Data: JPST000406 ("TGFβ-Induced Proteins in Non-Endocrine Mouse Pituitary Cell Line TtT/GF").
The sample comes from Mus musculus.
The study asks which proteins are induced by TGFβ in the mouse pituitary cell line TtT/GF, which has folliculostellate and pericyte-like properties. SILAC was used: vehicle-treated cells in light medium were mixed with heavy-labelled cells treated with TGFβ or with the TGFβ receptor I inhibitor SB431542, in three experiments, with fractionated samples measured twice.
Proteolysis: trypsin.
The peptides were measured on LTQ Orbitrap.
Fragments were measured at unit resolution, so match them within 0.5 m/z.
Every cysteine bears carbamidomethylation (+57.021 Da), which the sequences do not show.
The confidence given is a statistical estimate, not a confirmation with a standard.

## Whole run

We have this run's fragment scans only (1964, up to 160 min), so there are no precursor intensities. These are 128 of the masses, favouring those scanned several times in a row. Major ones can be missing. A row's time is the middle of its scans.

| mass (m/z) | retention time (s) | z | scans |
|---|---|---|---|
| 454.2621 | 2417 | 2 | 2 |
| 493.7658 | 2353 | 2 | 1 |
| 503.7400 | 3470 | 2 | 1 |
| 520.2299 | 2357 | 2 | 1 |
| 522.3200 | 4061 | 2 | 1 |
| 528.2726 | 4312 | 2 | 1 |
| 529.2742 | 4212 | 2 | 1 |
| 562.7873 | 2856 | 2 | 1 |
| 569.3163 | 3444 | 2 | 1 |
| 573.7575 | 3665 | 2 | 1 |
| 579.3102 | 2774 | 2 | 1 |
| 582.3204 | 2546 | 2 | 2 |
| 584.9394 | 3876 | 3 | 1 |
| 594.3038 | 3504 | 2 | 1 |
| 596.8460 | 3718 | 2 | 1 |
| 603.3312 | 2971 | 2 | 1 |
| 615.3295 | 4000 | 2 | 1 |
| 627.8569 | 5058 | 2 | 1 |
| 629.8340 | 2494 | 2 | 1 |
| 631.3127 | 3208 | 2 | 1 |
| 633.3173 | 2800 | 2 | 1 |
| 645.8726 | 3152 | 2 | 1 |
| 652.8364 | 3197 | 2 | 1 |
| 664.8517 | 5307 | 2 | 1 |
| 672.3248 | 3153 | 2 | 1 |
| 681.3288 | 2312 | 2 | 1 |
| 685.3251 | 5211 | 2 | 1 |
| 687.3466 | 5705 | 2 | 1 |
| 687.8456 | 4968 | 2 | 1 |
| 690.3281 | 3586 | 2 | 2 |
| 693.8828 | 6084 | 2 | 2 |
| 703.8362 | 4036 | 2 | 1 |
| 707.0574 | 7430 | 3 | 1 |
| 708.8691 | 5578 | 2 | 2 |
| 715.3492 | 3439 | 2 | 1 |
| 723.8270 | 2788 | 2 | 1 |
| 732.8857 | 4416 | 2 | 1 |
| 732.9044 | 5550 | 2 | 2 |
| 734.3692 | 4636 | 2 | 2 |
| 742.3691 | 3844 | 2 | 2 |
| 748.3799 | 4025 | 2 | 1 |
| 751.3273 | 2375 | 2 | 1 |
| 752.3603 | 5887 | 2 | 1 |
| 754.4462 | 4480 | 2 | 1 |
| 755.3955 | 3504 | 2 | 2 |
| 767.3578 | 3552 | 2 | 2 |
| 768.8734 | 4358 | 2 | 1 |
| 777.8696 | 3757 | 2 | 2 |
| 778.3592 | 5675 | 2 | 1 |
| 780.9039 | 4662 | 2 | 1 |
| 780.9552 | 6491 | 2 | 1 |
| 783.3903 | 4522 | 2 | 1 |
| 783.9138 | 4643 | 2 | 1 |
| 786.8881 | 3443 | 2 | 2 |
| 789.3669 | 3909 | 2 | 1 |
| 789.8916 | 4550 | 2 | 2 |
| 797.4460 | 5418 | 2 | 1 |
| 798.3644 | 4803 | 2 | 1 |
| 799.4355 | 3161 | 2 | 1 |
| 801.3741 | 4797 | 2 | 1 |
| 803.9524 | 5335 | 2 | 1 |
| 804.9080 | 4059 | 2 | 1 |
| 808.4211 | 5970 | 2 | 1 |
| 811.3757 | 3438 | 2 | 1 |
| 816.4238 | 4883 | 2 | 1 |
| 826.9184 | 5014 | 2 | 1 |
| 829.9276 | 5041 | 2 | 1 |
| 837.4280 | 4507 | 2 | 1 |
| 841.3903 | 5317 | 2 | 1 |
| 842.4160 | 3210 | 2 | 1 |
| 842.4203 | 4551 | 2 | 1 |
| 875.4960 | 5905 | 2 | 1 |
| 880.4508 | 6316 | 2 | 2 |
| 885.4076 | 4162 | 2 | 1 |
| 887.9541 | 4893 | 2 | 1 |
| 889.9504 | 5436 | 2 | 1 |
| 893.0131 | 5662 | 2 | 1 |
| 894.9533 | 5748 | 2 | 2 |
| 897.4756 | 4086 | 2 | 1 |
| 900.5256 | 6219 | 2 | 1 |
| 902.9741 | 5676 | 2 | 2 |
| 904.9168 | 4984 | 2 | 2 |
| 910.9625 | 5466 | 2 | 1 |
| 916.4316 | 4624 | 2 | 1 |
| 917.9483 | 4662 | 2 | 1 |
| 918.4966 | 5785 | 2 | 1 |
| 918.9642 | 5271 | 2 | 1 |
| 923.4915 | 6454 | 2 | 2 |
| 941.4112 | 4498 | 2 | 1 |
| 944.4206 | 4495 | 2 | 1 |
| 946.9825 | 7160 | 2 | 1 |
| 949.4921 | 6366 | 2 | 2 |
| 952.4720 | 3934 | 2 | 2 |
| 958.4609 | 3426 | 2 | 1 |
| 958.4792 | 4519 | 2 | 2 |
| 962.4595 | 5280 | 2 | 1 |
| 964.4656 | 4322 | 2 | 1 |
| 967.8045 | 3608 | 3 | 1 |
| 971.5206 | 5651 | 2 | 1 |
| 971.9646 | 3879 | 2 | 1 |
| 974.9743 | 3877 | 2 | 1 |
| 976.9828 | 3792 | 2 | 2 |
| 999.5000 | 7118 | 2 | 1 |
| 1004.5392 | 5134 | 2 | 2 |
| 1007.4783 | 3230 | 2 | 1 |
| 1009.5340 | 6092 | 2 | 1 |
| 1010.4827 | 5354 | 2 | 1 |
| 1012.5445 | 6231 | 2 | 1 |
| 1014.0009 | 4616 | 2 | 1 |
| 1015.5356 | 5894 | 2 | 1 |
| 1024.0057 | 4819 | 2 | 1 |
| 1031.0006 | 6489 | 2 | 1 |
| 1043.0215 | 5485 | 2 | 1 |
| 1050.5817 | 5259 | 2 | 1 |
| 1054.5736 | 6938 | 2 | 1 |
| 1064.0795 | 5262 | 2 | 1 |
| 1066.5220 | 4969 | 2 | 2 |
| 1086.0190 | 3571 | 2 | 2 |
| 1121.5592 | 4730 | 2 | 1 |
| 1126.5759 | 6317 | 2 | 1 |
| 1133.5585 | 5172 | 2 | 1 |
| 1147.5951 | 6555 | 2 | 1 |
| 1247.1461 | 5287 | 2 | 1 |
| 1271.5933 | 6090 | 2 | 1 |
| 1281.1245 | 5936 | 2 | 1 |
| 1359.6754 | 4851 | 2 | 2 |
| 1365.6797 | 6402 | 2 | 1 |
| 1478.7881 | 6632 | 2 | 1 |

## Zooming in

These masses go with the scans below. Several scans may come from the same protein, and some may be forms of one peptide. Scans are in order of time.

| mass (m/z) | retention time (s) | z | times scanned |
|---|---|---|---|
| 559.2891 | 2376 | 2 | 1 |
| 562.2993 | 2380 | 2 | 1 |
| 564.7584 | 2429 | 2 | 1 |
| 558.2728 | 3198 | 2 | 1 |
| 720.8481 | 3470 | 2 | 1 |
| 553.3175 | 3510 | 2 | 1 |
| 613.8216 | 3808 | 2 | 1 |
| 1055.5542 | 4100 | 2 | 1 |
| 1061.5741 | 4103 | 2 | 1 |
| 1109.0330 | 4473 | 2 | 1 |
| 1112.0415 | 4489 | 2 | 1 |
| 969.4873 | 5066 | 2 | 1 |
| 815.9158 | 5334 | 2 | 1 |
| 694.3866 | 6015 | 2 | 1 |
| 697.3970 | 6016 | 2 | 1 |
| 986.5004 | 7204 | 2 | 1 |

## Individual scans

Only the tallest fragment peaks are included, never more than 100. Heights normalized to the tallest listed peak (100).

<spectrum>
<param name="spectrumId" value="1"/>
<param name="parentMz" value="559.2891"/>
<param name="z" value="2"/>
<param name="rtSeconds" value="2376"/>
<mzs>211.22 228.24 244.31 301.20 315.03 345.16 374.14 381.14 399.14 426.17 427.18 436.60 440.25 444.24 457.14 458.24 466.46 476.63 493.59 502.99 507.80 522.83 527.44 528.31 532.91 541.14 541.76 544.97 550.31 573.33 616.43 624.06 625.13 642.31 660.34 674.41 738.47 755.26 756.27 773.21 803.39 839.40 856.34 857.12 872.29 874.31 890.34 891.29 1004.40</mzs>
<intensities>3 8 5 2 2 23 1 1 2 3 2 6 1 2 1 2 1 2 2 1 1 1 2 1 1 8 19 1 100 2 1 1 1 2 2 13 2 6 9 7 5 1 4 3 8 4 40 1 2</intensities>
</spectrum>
Peak identities: b2-NH3 = 211.22; b2 = 228.24; y2 = 244.31; b3 = 315.03; y3 = 345.16; b4-H2O = 426.17; b4 = 444.24; y4 = 458.24; precursor-H2O 2+ = 550.31; b6 = 660.34; y6 = 674.41; b7-H2O = 755.26; b7-NH3 = 756.27; b7 = 773.21; y7 = 803.39; b8-H2O = 856.34; y8-H2O = 872.29; b8 = 874.31; y8 = 890.34; y8 13C = 891.29; y9 = 1004.40
Potential peptides:
  LNSETDITPK - 99%
From: Myoferlin (Myof, Q69ZN7)

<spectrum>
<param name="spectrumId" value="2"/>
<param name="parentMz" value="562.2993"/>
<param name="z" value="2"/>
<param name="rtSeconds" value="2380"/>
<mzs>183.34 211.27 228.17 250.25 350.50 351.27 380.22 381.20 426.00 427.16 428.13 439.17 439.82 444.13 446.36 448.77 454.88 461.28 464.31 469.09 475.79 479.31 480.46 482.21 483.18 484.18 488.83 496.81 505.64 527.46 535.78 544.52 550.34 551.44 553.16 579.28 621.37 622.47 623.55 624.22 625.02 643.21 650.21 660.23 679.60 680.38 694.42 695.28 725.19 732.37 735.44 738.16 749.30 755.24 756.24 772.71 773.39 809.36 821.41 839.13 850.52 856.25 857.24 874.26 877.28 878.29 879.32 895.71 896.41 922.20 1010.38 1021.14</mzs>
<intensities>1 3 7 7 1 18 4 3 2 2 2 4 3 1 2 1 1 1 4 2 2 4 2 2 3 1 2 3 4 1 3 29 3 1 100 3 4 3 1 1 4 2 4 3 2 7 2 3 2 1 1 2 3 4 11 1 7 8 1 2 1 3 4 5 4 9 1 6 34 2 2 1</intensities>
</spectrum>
Compared with scan 1, this peptide measures about 6.02 Da heavier. Shared peaks include scan 1's b2, b6, b7 and b8. Shifted by that mass: that scan's y2 to 250.25, y3 to 351.27, y4 to 464.31, y6 to 680.38, y7 to 809.36.
Peak identities: b2 = 228.17; y2 = 250.25; y3 = 351.27; y4 = 464.31; precursor-H2O 2+ = 553.16; y5 = 579.28; b6 = 660.23; y6 = 680.38; b7-NH3 = 756.24; b7 = 773.39; y7 = 809.36; b8 = 874.26; y8 = 896.41
Potential peptides:
  LNSETDITPK[Label:13C(6)] - 99%
From: Myoferlin (Myof, Q69ZN7)

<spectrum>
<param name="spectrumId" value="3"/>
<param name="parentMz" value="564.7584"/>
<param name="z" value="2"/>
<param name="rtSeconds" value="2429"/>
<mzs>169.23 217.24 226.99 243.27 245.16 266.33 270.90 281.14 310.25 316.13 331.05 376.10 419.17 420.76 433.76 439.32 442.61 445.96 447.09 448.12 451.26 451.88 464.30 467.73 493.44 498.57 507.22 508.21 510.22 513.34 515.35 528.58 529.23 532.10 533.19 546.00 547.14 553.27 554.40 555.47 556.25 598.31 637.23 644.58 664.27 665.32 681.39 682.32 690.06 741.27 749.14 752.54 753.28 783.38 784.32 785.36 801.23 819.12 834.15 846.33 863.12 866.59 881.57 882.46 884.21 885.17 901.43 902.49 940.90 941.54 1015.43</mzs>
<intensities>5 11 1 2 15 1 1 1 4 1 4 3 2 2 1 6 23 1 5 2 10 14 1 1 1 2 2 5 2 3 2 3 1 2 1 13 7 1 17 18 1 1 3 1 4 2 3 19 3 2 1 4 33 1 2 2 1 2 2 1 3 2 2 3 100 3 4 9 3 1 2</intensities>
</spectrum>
Peak identities: a2 = 217.24; b2 = 245.16; y2 = 310.25; b3 = 376.10; y3 = 439.32; y7 2+ = 442.61; b4 = 447.09; b4 13C = 448.12; y8 2+ = 508.21; y4 = 554.40; precursor-H2O 2+ = 555.47; y5-H2O = 664.27; y5 = 682.32; y6 = 753.28; y7 = 884.21; y7 13C = 885.17
Potential peptides:
  LMMAQDEER[Label:13C(6)] - 99%
From: Exportin-T (Xpot, Q9CRT8)

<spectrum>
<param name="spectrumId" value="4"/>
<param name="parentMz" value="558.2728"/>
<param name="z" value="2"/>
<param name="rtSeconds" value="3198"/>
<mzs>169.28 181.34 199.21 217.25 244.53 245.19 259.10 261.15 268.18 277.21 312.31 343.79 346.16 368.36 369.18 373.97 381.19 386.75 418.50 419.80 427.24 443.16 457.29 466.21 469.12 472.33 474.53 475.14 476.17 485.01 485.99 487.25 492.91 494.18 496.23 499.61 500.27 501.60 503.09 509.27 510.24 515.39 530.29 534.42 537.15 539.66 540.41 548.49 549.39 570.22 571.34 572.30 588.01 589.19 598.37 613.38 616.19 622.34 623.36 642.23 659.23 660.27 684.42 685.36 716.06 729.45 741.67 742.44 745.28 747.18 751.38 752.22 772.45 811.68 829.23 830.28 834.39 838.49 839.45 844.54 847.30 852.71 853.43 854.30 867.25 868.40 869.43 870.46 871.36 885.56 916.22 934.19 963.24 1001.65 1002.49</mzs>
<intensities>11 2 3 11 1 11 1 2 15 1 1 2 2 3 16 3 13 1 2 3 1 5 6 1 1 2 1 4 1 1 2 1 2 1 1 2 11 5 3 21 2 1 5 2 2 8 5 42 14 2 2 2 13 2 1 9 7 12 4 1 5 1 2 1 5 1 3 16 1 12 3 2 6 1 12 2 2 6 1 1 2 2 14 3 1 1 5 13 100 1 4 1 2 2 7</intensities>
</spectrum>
Peak identities: a2 = 217.25; b2 = 245.19; y3 = 369.18; y4 = 500.27; b4 = 503.09; y5 = 613.38; b5 = 616.19; y6 = 742.44; b7 = 834.39; y7-H2O = 853.43; y7-H2O 13C = 854.30; y7 = 871.36; y8 = 1002.49
Potential peptides:
  LMEEIMSEK[Label:13C(6)] - 99%
From: Probable ATP-dependent RNA helicase DDX5 (Ddx5, Q61656)

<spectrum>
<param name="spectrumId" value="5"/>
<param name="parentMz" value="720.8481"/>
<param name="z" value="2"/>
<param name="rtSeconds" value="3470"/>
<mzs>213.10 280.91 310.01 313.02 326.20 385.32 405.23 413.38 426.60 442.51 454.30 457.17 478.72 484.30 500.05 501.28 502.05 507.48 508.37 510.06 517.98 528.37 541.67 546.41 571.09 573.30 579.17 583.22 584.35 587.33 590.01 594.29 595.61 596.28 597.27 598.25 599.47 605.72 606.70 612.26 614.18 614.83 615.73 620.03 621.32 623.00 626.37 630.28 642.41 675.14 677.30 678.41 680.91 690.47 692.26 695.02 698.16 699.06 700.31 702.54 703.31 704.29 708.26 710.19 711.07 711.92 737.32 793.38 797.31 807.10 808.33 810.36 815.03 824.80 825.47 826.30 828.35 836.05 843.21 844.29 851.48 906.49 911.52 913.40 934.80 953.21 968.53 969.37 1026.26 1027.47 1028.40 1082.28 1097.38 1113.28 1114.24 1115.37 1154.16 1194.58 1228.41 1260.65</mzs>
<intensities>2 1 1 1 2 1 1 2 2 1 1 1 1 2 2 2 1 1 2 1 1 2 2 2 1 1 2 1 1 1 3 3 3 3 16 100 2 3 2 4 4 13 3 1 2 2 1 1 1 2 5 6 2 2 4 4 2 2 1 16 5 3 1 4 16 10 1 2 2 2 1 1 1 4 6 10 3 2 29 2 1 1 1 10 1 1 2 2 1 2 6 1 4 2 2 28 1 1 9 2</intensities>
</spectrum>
Peak identities: b4 = 413.38; b6-H2O = 597.27; y4 = 598.25; y10 2+ = 614.83; b8-H2O = 825.47; y6 = 826.30; b8 = 843.21; b8 13C = 844.29; y7 = 913.40; y8 = 1028.40; y9-H2O = 1097.38; y9 = 1115.37; y10 = 1228.41; b11 = 1260.65
Potential peptides:
  VLISDSLDPCCR[Label:13C(6)] - 99%
From: D-3-phosphoglycerate dehydrogenase (Phgdh, Q61753)

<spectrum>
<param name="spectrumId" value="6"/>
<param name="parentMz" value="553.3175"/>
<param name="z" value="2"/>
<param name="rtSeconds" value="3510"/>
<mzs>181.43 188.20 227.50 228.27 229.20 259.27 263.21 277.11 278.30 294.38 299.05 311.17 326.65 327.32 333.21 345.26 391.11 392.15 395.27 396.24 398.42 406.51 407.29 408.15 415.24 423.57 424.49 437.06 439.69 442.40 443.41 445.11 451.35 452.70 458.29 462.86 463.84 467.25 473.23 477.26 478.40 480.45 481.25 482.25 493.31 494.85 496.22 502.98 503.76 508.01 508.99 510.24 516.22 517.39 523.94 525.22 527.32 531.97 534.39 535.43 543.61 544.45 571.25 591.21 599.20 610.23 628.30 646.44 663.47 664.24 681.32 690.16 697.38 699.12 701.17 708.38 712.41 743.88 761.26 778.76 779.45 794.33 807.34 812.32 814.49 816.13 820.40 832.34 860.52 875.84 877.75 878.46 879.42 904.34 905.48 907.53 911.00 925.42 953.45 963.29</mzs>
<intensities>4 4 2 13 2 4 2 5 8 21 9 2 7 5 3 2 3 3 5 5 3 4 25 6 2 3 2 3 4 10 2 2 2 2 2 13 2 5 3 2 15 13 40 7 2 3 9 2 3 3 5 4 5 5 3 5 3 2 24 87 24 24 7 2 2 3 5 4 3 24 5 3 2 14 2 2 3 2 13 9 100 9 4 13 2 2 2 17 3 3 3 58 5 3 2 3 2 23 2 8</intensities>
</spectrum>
Peak identities: b3 = 228.27; y2 = 294.38; b4 = 327.32; y3 = 407.29; y3 13C = 408.15; b5 = 442.40; b5 13C = 443.41; y4 = 478.40; y9 2+ = 496.22; y5 = 535.43; precursor-H2O 2+ = 544.45; b6 = 571.25; b7-H2O = 610.23; b7 = 628.30; y6-H2O = 646.44; y6 = 664.24; b8-H2O = 681.32; b8 = 699.12; y7 = 779.45; b9-H2O = 794.33; b9 = 812.32; y8-H2O = 860.52; y8 = 878.46; y8 13C = 879.42; b10-H2O = 907.53; b10 = 925.42
Potential peptides:
  GGIVDEGALLR[Label:13C(6)] - 99%
From: D-3-phosphoglycerate dehydrogenase (Phgdh, Q61753)

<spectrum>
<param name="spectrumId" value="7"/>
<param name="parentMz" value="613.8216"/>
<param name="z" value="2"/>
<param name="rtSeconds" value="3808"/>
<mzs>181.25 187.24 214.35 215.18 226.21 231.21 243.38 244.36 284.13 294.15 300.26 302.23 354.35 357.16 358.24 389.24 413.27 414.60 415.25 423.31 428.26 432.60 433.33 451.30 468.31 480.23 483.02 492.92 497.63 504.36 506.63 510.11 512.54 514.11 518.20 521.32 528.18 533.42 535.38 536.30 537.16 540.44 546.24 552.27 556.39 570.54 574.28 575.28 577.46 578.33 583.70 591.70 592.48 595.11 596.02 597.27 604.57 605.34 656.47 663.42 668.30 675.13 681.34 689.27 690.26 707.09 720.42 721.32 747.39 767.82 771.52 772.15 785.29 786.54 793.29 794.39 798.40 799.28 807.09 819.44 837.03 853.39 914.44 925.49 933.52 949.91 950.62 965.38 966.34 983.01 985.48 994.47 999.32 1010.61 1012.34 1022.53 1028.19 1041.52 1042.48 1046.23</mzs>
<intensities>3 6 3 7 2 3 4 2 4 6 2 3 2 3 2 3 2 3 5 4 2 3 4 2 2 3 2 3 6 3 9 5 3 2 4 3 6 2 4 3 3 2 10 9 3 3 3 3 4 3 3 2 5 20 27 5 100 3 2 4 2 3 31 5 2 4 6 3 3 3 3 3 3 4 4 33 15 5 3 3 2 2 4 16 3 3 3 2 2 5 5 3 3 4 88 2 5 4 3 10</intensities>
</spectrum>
Peak identities: b2 = 215.18; b3-H2O = 284.13; y2 = 294.15; b4-H2O = 415.25; y3 = 423.31; y8 2+ = 506.63; b5 = 546.24; y4 = 552.27; precursor-H2O 2+ = 604.57; y5 = 681.34; y6 = 794.39; y7 = 925.49; y8-H2O = 994.47; y8 = 1012.34
Potential peptides:
  TLSMIEEEIR[Label:13C(6)] - 99%
From: Isoform 2 of PALM2-AKAP2 fusion protein (Pakap, O54931-2) (or a close relative)

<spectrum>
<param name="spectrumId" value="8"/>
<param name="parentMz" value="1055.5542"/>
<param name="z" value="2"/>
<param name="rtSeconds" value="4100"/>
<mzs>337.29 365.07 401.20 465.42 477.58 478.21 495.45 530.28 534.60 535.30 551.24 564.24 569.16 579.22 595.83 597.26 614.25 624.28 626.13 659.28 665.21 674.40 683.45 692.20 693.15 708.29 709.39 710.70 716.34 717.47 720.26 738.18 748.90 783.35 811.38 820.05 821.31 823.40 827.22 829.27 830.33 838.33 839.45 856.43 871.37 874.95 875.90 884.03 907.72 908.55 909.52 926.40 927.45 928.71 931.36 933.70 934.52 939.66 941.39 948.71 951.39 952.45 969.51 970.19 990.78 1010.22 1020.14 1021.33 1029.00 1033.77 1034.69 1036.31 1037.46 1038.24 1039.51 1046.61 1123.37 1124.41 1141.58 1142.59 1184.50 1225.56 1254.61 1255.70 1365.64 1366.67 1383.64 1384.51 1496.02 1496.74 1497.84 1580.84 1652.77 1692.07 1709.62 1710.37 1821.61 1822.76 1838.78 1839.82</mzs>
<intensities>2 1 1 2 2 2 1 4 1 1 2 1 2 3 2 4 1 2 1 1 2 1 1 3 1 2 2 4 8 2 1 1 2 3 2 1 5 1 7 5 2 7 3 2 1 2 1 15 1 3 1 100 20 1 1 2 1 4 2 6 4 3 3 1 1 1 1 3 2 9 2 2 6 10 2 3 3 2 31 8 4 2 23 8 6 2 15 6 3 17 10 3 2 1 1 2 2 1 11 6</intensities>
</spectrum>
Peak identities: y3 = 401.20; y4 = 530.28; b6-NH3 = 597.26; y5 = 659.28; b7-H2O = 709.39; y6 = 716.34; y6 13C = 717.47; y7 = 829.27; y7 13C = 830.33; b8-H2O = 838.33; y16-H2O 2+ = 874.95; y16 2+ = 884.03; y8 = 926.40; y8 13C = 927.45; b9-H2O = 951.39; b9 = 969.51; y9-NH3 = 1037.46; precursor-H2O 2+ = 1046.61; y10 = 1141.58; y10 13C = 1142.59; b11 = 1184.50; y11 = 1254.61; y11 13C = 1255.70; y12-H2O = 1365.64; y12 = 1383.64; y12 13C = 1384.51; y13 = 1496.74; y13 13C = 1497.84; b15 = 1580.84; b17 = 1838.78; b17 13C = 1839.82
Potential peptides:
  TLENGVLELSKPLGEEEPR - 99%
From: Nestin (Nes, Q6P5H2)

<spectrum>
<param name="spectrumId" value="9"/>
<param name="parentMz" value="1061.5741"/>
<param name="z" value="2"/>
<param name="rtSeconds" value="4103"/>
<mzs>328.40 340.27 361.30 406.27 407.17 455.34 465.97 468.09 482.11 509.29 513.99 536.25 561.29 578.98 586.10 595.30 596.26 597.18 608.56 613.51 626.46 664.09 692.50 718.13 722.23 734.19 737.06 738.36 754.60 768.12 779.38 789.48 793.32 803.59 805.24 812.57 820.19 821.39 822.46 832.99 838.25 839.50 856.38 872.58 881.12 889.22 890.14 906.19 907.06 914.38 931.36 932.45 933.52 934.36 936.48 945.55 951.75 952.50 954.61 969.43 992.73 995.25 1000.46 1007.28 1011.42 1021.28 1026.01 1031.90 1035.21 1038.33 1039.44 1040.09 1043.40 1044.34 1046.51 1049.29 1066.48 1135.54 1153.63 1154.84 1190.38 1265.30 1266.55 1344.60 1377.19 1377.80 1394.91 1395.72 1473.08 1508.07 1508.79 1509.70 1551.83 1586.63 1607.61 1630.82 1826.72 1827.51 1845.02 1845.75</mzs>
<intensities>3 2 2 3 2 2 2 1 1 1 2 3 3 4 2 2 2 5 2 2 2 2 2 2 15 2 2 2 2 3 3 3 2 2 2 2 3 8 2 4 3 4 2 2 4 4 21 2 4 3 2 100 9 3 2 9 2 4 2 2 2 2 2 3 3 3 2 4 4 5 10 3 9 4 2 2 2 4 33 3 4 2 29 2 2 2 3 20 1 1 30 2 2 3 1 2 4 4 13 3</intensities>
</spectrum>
Relative to scan 8, this peptide measures about 12.04 Da heavier. Shared peaks include scan 8's b9. Shifted by that mass, divided by the ion's charge: that scan's y10 to 1153.63, y11 to 1266.55, y12 to 1395.72, y13 to 1508.79, y16 2+ to 890.14.
Peak identities: y4 = 536.25; b6-NH3 = 597.18; y6 = 722.23; y15 2+ = 832.99; b8-H2O = 838.25; b8-NH3 = 839.50; b8 = 856.38; y16 2+ = 890.14; y8 = 932.45; y8 13C = 933.52; y17-H2O 2+ = 945.55; b9-NH3 = 952.50; y17 2+ = 954.61; b9 = 969.43; b10-NH3 = 1039.44; y10-H2O = 1135.54; y10 = 1153.63; y11 = 1266.55; y12-H2O = 1377.80; y12 = 1395.72; y13 = 1508.79; y13 13C = 1509.70; b17 = 1845.02
Potential peptides:
  TLENGVLELSK[Label:13C(6)]PLGEEEPR[Label:13C(6)] - 99%
From: Nestin (Nes, Q6P5H2)

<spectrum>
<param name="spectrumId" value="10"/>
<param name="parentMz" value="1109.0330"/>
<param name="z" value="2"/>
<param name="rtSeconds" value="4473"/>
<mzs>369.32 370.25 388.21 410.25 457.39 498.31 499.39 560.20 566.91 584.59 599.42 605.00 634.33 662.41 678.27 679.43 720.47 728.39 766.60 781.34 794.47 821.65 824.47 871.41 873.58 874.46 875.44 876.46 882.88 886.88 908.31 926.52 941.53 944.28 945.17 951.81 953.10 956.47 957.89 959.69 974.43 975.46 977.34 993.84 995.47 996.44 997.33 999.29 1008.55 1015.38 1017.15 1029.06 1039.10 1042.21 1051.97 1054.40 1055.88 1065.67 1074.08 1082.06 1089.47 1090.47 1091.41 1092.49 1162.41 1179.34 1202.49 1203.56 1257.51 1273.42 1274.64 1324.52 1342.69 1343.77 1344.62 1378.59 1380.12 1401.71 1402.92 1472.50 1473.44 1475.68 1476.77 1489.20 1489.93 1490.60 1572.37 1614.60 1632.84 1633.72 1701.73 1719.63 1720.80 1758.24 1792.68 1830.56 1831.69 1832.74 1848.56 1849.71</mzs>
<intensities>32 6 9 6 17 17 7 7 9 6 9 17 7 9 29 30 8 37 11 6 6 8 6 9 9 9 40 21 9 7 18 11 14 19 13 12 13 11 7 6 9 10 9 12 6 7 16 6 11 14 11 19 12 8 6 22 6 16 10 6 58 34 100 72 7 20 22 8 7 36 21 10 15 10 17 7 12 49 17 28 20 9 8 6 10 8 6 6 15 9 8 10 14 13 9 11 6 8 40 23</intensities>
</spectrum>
Peak identities: y3 = 369.32; y3 13C = 370.25; b5 = 457.39; y4 = 498.31; y4 13C = 499.39; y6 = 728.39; b9 = 873.58; y7 = 875.44; y7 13C = 876.46; b10 = 944.28; b10 13C = 945.17; y18 2+ = 953.10; y8-H2O = 956.47; y8 = 974.43; b11-H2O = 997.33; b11 = 1015.38; y19 2+ = 1017.15; y9 = 1089.47; y9 13C = 1090.47; y10 = 1202.49; y10 13C = 1203.56; y11 = 1273.42; b14-H2O = 1324.52; b14 = 1342.69; b14 13C = 1343.77; y12 = 1344.62; y13 = 1401.71; y14 or b15-NH3 = 1472.50; y15-H2O = 1614.60; y15 = 1632.84; y15 13C = 1633.72; b17-H2O = 1701.73; b17 = 1719.63; b17 13C = 1720.80; b18 = 1848.56; b18 13C = 1849.71
Potential peptides:
  ALQSGQCAGAALDVFTEEPPR - 99%
From: D-3-phosphoglycerate dehydrogenase (Phgdh, Q61753)

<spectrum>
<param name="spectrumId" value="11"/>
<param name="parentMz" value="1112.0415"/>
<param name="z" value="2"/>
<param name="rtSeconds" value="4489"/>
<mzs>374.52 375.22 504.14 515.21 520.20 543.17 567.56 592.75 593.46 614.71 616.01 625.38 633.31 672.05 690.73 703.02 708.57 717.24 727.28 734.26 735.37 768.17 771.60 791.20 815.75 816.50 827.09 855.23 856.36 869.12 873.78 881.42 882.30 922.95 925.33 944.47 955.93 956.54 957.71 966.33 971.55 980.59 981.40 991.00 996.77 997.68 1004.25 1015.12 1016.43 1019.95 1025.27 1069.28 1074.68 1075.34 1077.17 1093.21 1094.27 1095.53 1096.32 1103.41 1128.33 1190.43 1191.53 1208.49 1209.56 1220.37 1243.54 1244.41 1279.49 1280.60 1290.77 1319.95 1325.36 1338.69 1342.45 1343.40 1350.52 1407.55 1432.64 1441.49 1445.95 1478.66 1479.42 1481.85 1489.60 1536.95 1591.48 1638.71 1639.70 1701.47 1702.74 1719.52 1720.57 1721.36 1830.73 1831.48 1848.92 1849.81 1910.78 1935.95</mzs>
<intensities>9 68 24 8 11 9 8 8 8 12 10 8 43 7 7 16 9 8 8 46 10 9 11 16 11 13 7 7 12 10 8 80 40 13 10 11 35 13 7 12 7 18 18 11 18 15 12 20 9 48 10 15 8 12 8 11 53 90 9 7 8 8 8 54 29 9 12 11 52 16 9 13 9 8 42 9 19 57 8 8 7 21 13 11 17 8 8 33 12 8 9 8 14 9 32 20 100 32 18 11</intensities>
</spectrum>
Compared with scan 10, the neutral mass is about 6.02 Da heavier. The peaks in common include that scan's b10, b14, b17 and b18. Shifted by that mass: scan 10's y3 to 375.22, y4 to 504.14, y6 to 734.26, y7 to 881.42, y8 to 980.59.
Peak identities: y3 = 375.22; y4 = 504.14; y5 = 633.31; a7 or y6-NH3 = 717.24; b7-H2O = 727.28; y6 = 734.26; y6 13C = 735.37; b8 = 816.50; b9-H2O = 855.23; b9-NH3 = 856.36; y7 = 881.42; y7 13C = 882.30; b10 = 944.47; y18 2+ = 955.93; y8 = 980.59; y19 2+ = 1019.95; y9 = 1095.53; b12 = 1128.33; y10-H2O = 1190.43; y10 = 1208.49; y10 13C = 1209.56; b13 = 1243.54; b13 13C = 1244.41; y11 = 1279.49; y11 13C = 1280.60; b14 = 1342.45; b14 13C = 1343.40; y12 = 1350.52; y13 = 1407.55; y14 = 1478.66; b15 = 1489.60; y15 = 1638.71; y15 13C = 1639.70; b17-NH3 = 1702.74; b17 = 1719.52; b18-H2O = 1830.73; b18 = 1848.92; b18 13C = 1849.81; y18 = 1910.78
Potential peptides:
  ALQSGQCAGAALDVFTEEPPR[Label:13C(6)] - 99%
From: D-3-phosphoglycerate dehydrogenase (Phgdh, Q61753)

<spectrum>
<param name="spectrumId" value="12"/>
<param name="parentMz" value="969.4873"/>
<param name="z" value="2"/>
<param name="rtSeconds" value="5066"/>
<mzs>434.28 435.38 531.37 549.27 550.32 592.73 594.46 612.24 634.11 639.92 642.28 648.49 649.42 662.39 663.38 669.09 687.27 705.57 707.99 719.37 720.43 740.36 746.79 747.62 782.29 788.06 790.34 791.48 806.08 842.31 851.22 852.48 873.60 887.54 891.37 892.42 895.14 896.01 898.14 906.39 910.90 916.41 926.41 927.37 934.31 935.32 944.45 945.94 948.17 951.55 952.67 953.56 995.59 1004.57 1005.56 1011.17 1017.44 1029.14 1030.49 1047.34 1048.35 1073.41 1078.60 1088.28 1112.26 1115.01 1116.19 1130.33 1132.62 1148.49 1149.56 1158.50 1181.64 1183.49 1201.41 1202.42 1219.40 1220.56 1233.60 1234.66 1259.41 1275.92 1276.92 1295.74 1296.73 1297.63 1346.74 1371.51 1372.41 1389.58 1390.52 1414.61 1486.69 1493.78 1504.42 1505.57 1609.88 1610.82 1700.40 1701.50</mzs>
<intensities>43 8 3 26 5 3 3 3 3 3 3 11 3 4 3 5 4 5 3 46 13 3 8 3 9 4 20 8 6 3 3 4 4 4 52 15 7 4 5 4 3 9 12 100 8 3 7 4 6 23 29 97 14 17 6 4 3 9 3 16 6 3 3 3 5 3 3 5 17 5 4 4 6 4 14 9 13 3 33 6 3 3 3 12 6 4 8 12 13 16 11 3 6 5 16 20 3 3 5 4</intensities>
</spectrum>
Peak identities: y4 = 434.28; y4 13C = 435.38; y5 = 549.27; y5 13C = 550.32; y6 = 662.39; b7-H2O = 687.27; y7 = 719.37; y7 13C = 720.43; y8 = 790.34; y8 13C = 791.48; y9 = 891.37; y9 13C = 892.42; b9-H2O = 916.41; b9 = 934.31; b9 13C = 935.32; y10 = 1004.57; y10 13C = 1005.56; b10 = 1047.34; b10 13C = 1048.35; y11 = 1132.62; b11 = 1148.49; b11 13C = 1149.56; b12-H2O = 1201.41; b12 = 1219.40; b12 13C = 1220.56; y12 = 1233.60; y12 13C = 1234.66; b13-NH3 = 1259.41; y13 = 1346.74; b14-H2O = 1371.51; b14 = 1389.58; b14 13C = 1390.52; b15-H2O = 1486.69
Potential peptides:
  ACGDSTLTQITAGLDPVGR[Label:13C(6)] - 99%
From: Guanine nucleotide-binding protein G(I)/G(S)/G(T) subunit beta-2 (Gnb2, P62880)

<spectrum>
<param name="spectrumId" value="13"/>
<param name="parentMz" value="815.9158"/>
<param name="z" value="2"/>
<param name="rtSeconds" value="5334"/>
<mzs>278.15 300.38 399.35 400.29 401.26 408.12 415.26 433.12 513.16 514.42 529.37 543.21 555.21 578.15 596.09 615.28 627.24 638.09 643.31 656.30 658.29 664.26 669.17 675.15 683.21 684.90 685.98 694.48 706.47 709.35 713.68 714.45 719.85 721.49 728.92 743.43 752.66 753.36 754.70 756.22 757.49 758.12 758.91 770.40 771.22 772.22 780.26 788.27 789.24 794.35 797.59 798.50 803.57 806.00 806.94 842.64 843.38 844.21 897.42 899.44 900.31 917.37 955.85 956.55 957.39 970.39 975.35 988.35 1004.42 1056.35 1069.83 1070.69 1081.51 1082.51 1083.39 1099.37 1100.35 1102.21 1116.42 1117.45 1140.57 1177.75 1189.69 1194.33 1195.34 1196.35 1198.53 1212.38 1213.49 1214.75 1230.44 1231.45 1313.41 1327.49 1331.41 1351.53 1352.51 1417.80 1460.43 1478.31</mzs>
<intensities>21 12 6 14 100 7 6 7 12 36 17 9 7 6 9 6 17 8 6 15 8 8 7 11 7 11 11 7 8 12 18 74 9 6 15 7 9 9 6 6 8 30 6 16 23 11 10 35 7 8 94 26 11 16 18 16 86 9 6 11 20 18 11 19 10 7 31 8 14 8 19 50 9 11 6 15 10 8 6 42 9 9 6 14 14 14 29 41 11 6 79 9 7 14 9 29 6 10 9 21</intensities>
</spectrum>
Peak identities: y2 = 300.38; y3 = 401.26; b4-H2O = 415.26; b4 = 433.12; y4 = 514.42; b5-H2O = 543.21; y5 = 627.24; b6-NH3 = 658.29; y11 2+ = 664.26; b6 = 675.15; y6 = 714.45; y12 2+ = 728.92; b7-H2O = 770.40; b7-NH3 = 771.22; b7-NH3 13C = 772.22; b7 = 788.27; b7 13C = 789.24; precursor-H2O 2+ = 806.94; y7 = 843.38; y7 13C = 844.21; b8-H2O = 899.44; b8-NH3 = 900.31; b8 = 917.37; y8 = 956.55; y8 13C = 957.39; b9 = 1004.42; y9 = 1070.69; b10-H2O = 1099.37; b10-H2O 13C = 1100.35; b10 = 1117.45; y10 = 1198.53; b11 = 1230.44; b11 13C = 1231.45; y11 = 1327.49; b12 = 1331.41
Potential peptides:
  SSEEQNLESLITFK[Label:13C(6)] - 99%
From: Nestin (Nes, Q6P5H2)

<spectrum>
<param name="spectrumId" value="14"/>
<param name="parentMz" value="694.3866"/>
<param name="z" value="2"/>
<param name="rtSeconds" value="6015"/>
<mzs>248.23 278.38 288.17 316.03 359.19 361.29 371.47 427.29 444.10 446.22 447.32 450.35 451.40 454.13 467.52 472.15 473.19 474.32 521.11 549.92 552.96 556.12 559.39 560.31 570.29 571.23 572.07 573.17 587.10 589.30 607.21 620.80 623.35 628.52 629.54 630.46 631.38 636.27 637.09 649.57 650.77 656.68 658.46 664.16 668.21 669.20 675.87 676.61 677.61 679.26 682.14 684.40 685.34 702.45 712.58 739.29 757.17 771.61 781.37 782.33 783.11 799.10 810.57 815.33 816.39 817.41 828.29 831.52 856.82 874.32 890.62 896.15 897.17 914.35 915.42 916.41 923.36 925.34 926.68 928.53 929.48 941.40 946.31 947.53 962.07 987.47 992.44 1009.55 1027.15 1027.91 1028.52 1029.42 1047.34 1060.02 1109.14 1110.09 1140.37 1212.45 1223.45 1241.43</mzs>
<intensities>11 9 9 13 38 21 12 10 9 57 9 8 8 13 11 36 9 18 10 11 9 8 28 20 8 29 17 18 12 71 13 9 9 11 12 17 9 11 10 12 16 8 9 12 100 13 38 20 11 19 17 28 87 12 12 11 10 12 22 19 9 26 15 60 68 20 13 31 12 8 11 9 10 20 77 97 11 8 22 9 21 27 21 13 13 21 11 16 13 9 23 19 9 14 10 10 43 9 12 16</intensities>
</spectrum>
Peak identities: y3 = 361.29; a5 = 444.10; b5-H2O = 454.13; b5 = 472.15; b5 13C = 473.19; y4 = 474.32; b6-NH3 = 556.12; y5-H2O = 571.23; b6 = 573.17; y5 = 589.30; b7-H2O = 668.21; b7-H2O 13C = 669.20; precursor-H2O 2+ = 685.34; y6 = 702.45; b8-H2O = 781.37; y7 = 815.33; b9 = 914.35; y8 = 916.41; y9 = 987.47; b11 = 1140.37; b12-H2O = 1223.45; b12 = 1241.43
Potential peptides:
  GVDEATIIDILTK - 99%
From: Annexin A1 (Anxa1, P10107)

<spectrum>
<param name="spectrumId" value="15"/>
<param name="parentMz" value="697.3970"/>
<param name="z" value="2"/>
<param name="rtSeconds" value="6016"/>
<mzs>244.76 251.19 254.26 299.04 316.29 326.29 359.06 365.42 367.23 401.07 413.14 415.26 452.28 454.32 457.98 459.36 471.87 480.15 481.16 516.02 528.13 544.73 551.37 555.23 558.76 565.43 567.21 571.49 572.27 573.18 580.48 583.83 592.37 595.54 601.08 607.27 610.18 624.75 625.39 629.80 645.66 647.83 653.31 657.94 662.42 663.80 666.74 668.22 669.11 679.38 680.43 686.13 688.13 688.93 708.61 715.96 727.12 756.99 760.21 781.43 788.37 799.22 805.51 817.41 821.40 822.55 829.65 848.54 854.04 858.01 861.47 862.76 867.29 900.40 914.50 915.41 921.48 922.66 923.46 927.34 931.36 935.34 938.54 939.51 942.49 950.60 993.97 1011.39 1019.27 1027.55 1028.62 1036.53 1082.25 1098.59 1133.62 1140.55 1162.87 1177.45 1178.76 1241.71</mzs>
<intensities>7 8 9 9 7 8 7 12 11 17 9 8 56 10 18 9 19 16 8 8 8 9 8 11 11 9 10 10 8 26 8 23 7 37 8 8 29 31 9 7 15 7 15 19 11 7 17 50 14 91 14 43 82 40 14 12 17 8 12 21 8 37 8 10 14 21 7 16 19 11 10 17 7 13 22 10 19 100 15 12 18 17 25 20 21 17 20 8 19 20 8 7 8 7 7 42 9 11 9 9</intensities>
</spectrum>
Relative to scan 14, this peptide measures about 6.02 Da heavier. The peaks in common include that scan's b6, b9, b11 and b12. Shifted by that mass: scan 14's y3 to 367.23, y4 to 480.15, y5 to 595.54, y6 to 708.61, y7 to 821.40.
Peak identities: y2 = 254.26; y3 = 367.23; b4 = 401.07; y4 = 480.15; b6-H2O = 555.23; b6 = 573.18; y5 = 595.54; b7-H2O = 668.22; b7-H2O 13C = 669.11; b7 = 686.13; precursor-H2O 2+ = 688.13; y6 = 708.61; b8-H2O = 781.43; b8 = 799.22; y7 = 821.40; b9 = 914.50; b9 13C = 915.41; y8 = 922.66; y8 13C = 923.46; b10 = 1027.55; b10 13C = 1028.62; b11 = 1140.55; b12 = 1241.71
Potential peptides:
  GVDEATIIDILTK[Label:13C(6)] - 99%
From: Annexin A1 (Anxa1, P10107)

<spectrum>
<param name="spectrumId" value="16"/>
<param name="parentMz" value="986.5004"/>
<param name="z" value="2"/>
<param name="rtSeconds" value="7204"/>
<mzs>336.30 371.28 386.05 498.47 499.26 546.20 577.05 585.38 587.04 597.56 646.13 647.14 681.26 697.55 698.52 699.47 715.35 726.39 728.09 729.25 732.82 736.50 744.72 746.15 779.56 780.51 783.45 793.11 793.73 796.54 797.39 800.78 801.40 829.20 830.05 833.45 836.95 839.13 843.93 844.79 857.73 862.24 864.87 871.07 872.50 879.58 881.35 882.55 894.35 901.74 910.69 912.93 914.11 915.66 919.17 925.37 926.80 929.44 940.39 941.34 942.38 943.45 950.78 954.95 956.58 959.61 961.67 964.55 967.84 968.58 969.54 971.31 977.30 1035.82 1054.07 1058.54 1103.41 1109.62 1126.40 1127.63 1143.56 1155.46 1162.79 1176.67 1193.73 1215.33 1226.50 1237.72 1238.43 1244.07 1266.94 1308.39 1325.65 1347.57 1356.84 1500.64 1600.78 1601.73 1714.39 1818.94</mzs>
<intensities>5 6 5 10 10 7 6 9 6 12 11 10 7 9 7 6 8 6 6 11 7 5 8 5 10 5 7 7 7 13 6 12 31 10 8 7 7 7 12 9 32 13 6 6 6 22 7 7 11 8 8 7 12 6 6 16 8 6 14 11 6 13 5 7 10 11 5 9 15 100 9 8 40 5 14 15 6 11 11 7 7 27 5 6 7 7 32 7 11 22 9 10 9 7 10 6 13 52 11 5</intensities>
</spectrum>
Peak identities: y5 = 585.38; y6-NH3 = 681.26; b6-H2O = 728.09; b6-NH3 = 729.25; b6 = 746.15; y14 2+ = 801.40; y15 2+ = 857.73; y8 = 925.37; precursor-H2O 2+ = 977.30; b10-H2O = 1143.56; y10 = 1155.46; y11 = 1226.50; b13-H2O = 1500.64; y14 = 1601.73
Potential peptides:
  QELPFMATENIIMAMVK[Label:13C(6)] - 50%
From: Adenylosuccinate lyase (Adsl, P54822), if the peptide is right

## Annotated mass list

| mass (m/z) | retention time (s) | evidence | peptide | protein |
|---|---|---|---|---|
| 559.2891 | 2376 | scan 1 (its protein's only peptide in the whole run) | LNSETDITPK | Myof (rests on one peptide) |
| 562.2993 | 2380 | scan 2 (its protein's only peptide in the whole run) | LNSETDITPK[Label:13C(6)] | Myof (rests on one peptide) |
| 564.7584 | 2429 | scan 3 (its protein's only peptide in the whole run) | LMMAQDEER[Label:13C(6)] | Xpot (rests on one peptide) |
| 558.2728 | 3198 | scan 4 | LMEEIMSEK[Label:13C(6)] | Ddx5 |
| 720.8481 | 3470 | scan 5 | VLISDSLDPCCR[Label:13C(6)] | Phgdh |
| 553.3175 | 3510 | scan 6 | GGIVDEGALLR[Label:13C(6)] | Phgdh |
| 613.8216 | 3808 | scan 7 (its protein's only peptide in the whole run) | TLSMIEEEIR[Label:13C(6)] | Pakap (or a close relative) (rests on one peptide) |
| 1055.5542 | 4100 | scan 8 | TLENGVLELSKPLGEEEPR | Nes |
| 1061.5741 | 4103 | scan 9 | TLENGVLELSK[Label:13C(6)]PLGEEEPR[Label:13C(6)] | Nes |
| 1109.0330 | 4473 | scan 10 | ALQSGQCAGAALDVFTEEPPR | Phgdh |
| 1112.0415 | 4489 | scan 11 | ALQSGQCAGAALDVFTEEPPR[Label:13C(6)] | Phgdh |
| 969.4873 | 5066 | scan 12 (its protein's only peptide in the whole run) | ACGDSTLTQITAGLDPVGR[Label:13C(6)] | Gnb2 (rests on one peptide) |
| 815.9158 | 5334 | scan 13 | SSEEQNLESLITFK[Label:13C(6)] | Nes |
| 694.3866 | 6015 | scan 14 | GVDEATIIDILTK | Anxa1 |
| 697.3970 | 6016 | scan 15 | GVDEATIIDILTK[Label:13C(6)] | Anxa1 |
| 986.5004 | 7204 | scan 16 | QELPFMATENIIMAMVK[Label:13C(6)] (uncertain) | Adsl, if the peptide is right |

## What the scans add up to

- Scans 5, 6, 10 and 11: 3 peptides of D-3-phosphoglycerate dehydrogenase (Phgdh, Q61753). These scans cover residues 9-20 and 237-268 of its 533 residues.
- Scans 8, 9 and 13: 2 peptides of Nestin (Nes, Q6P5H2). These scans cover residues 597-615 and 644-657 of its 1864 residues.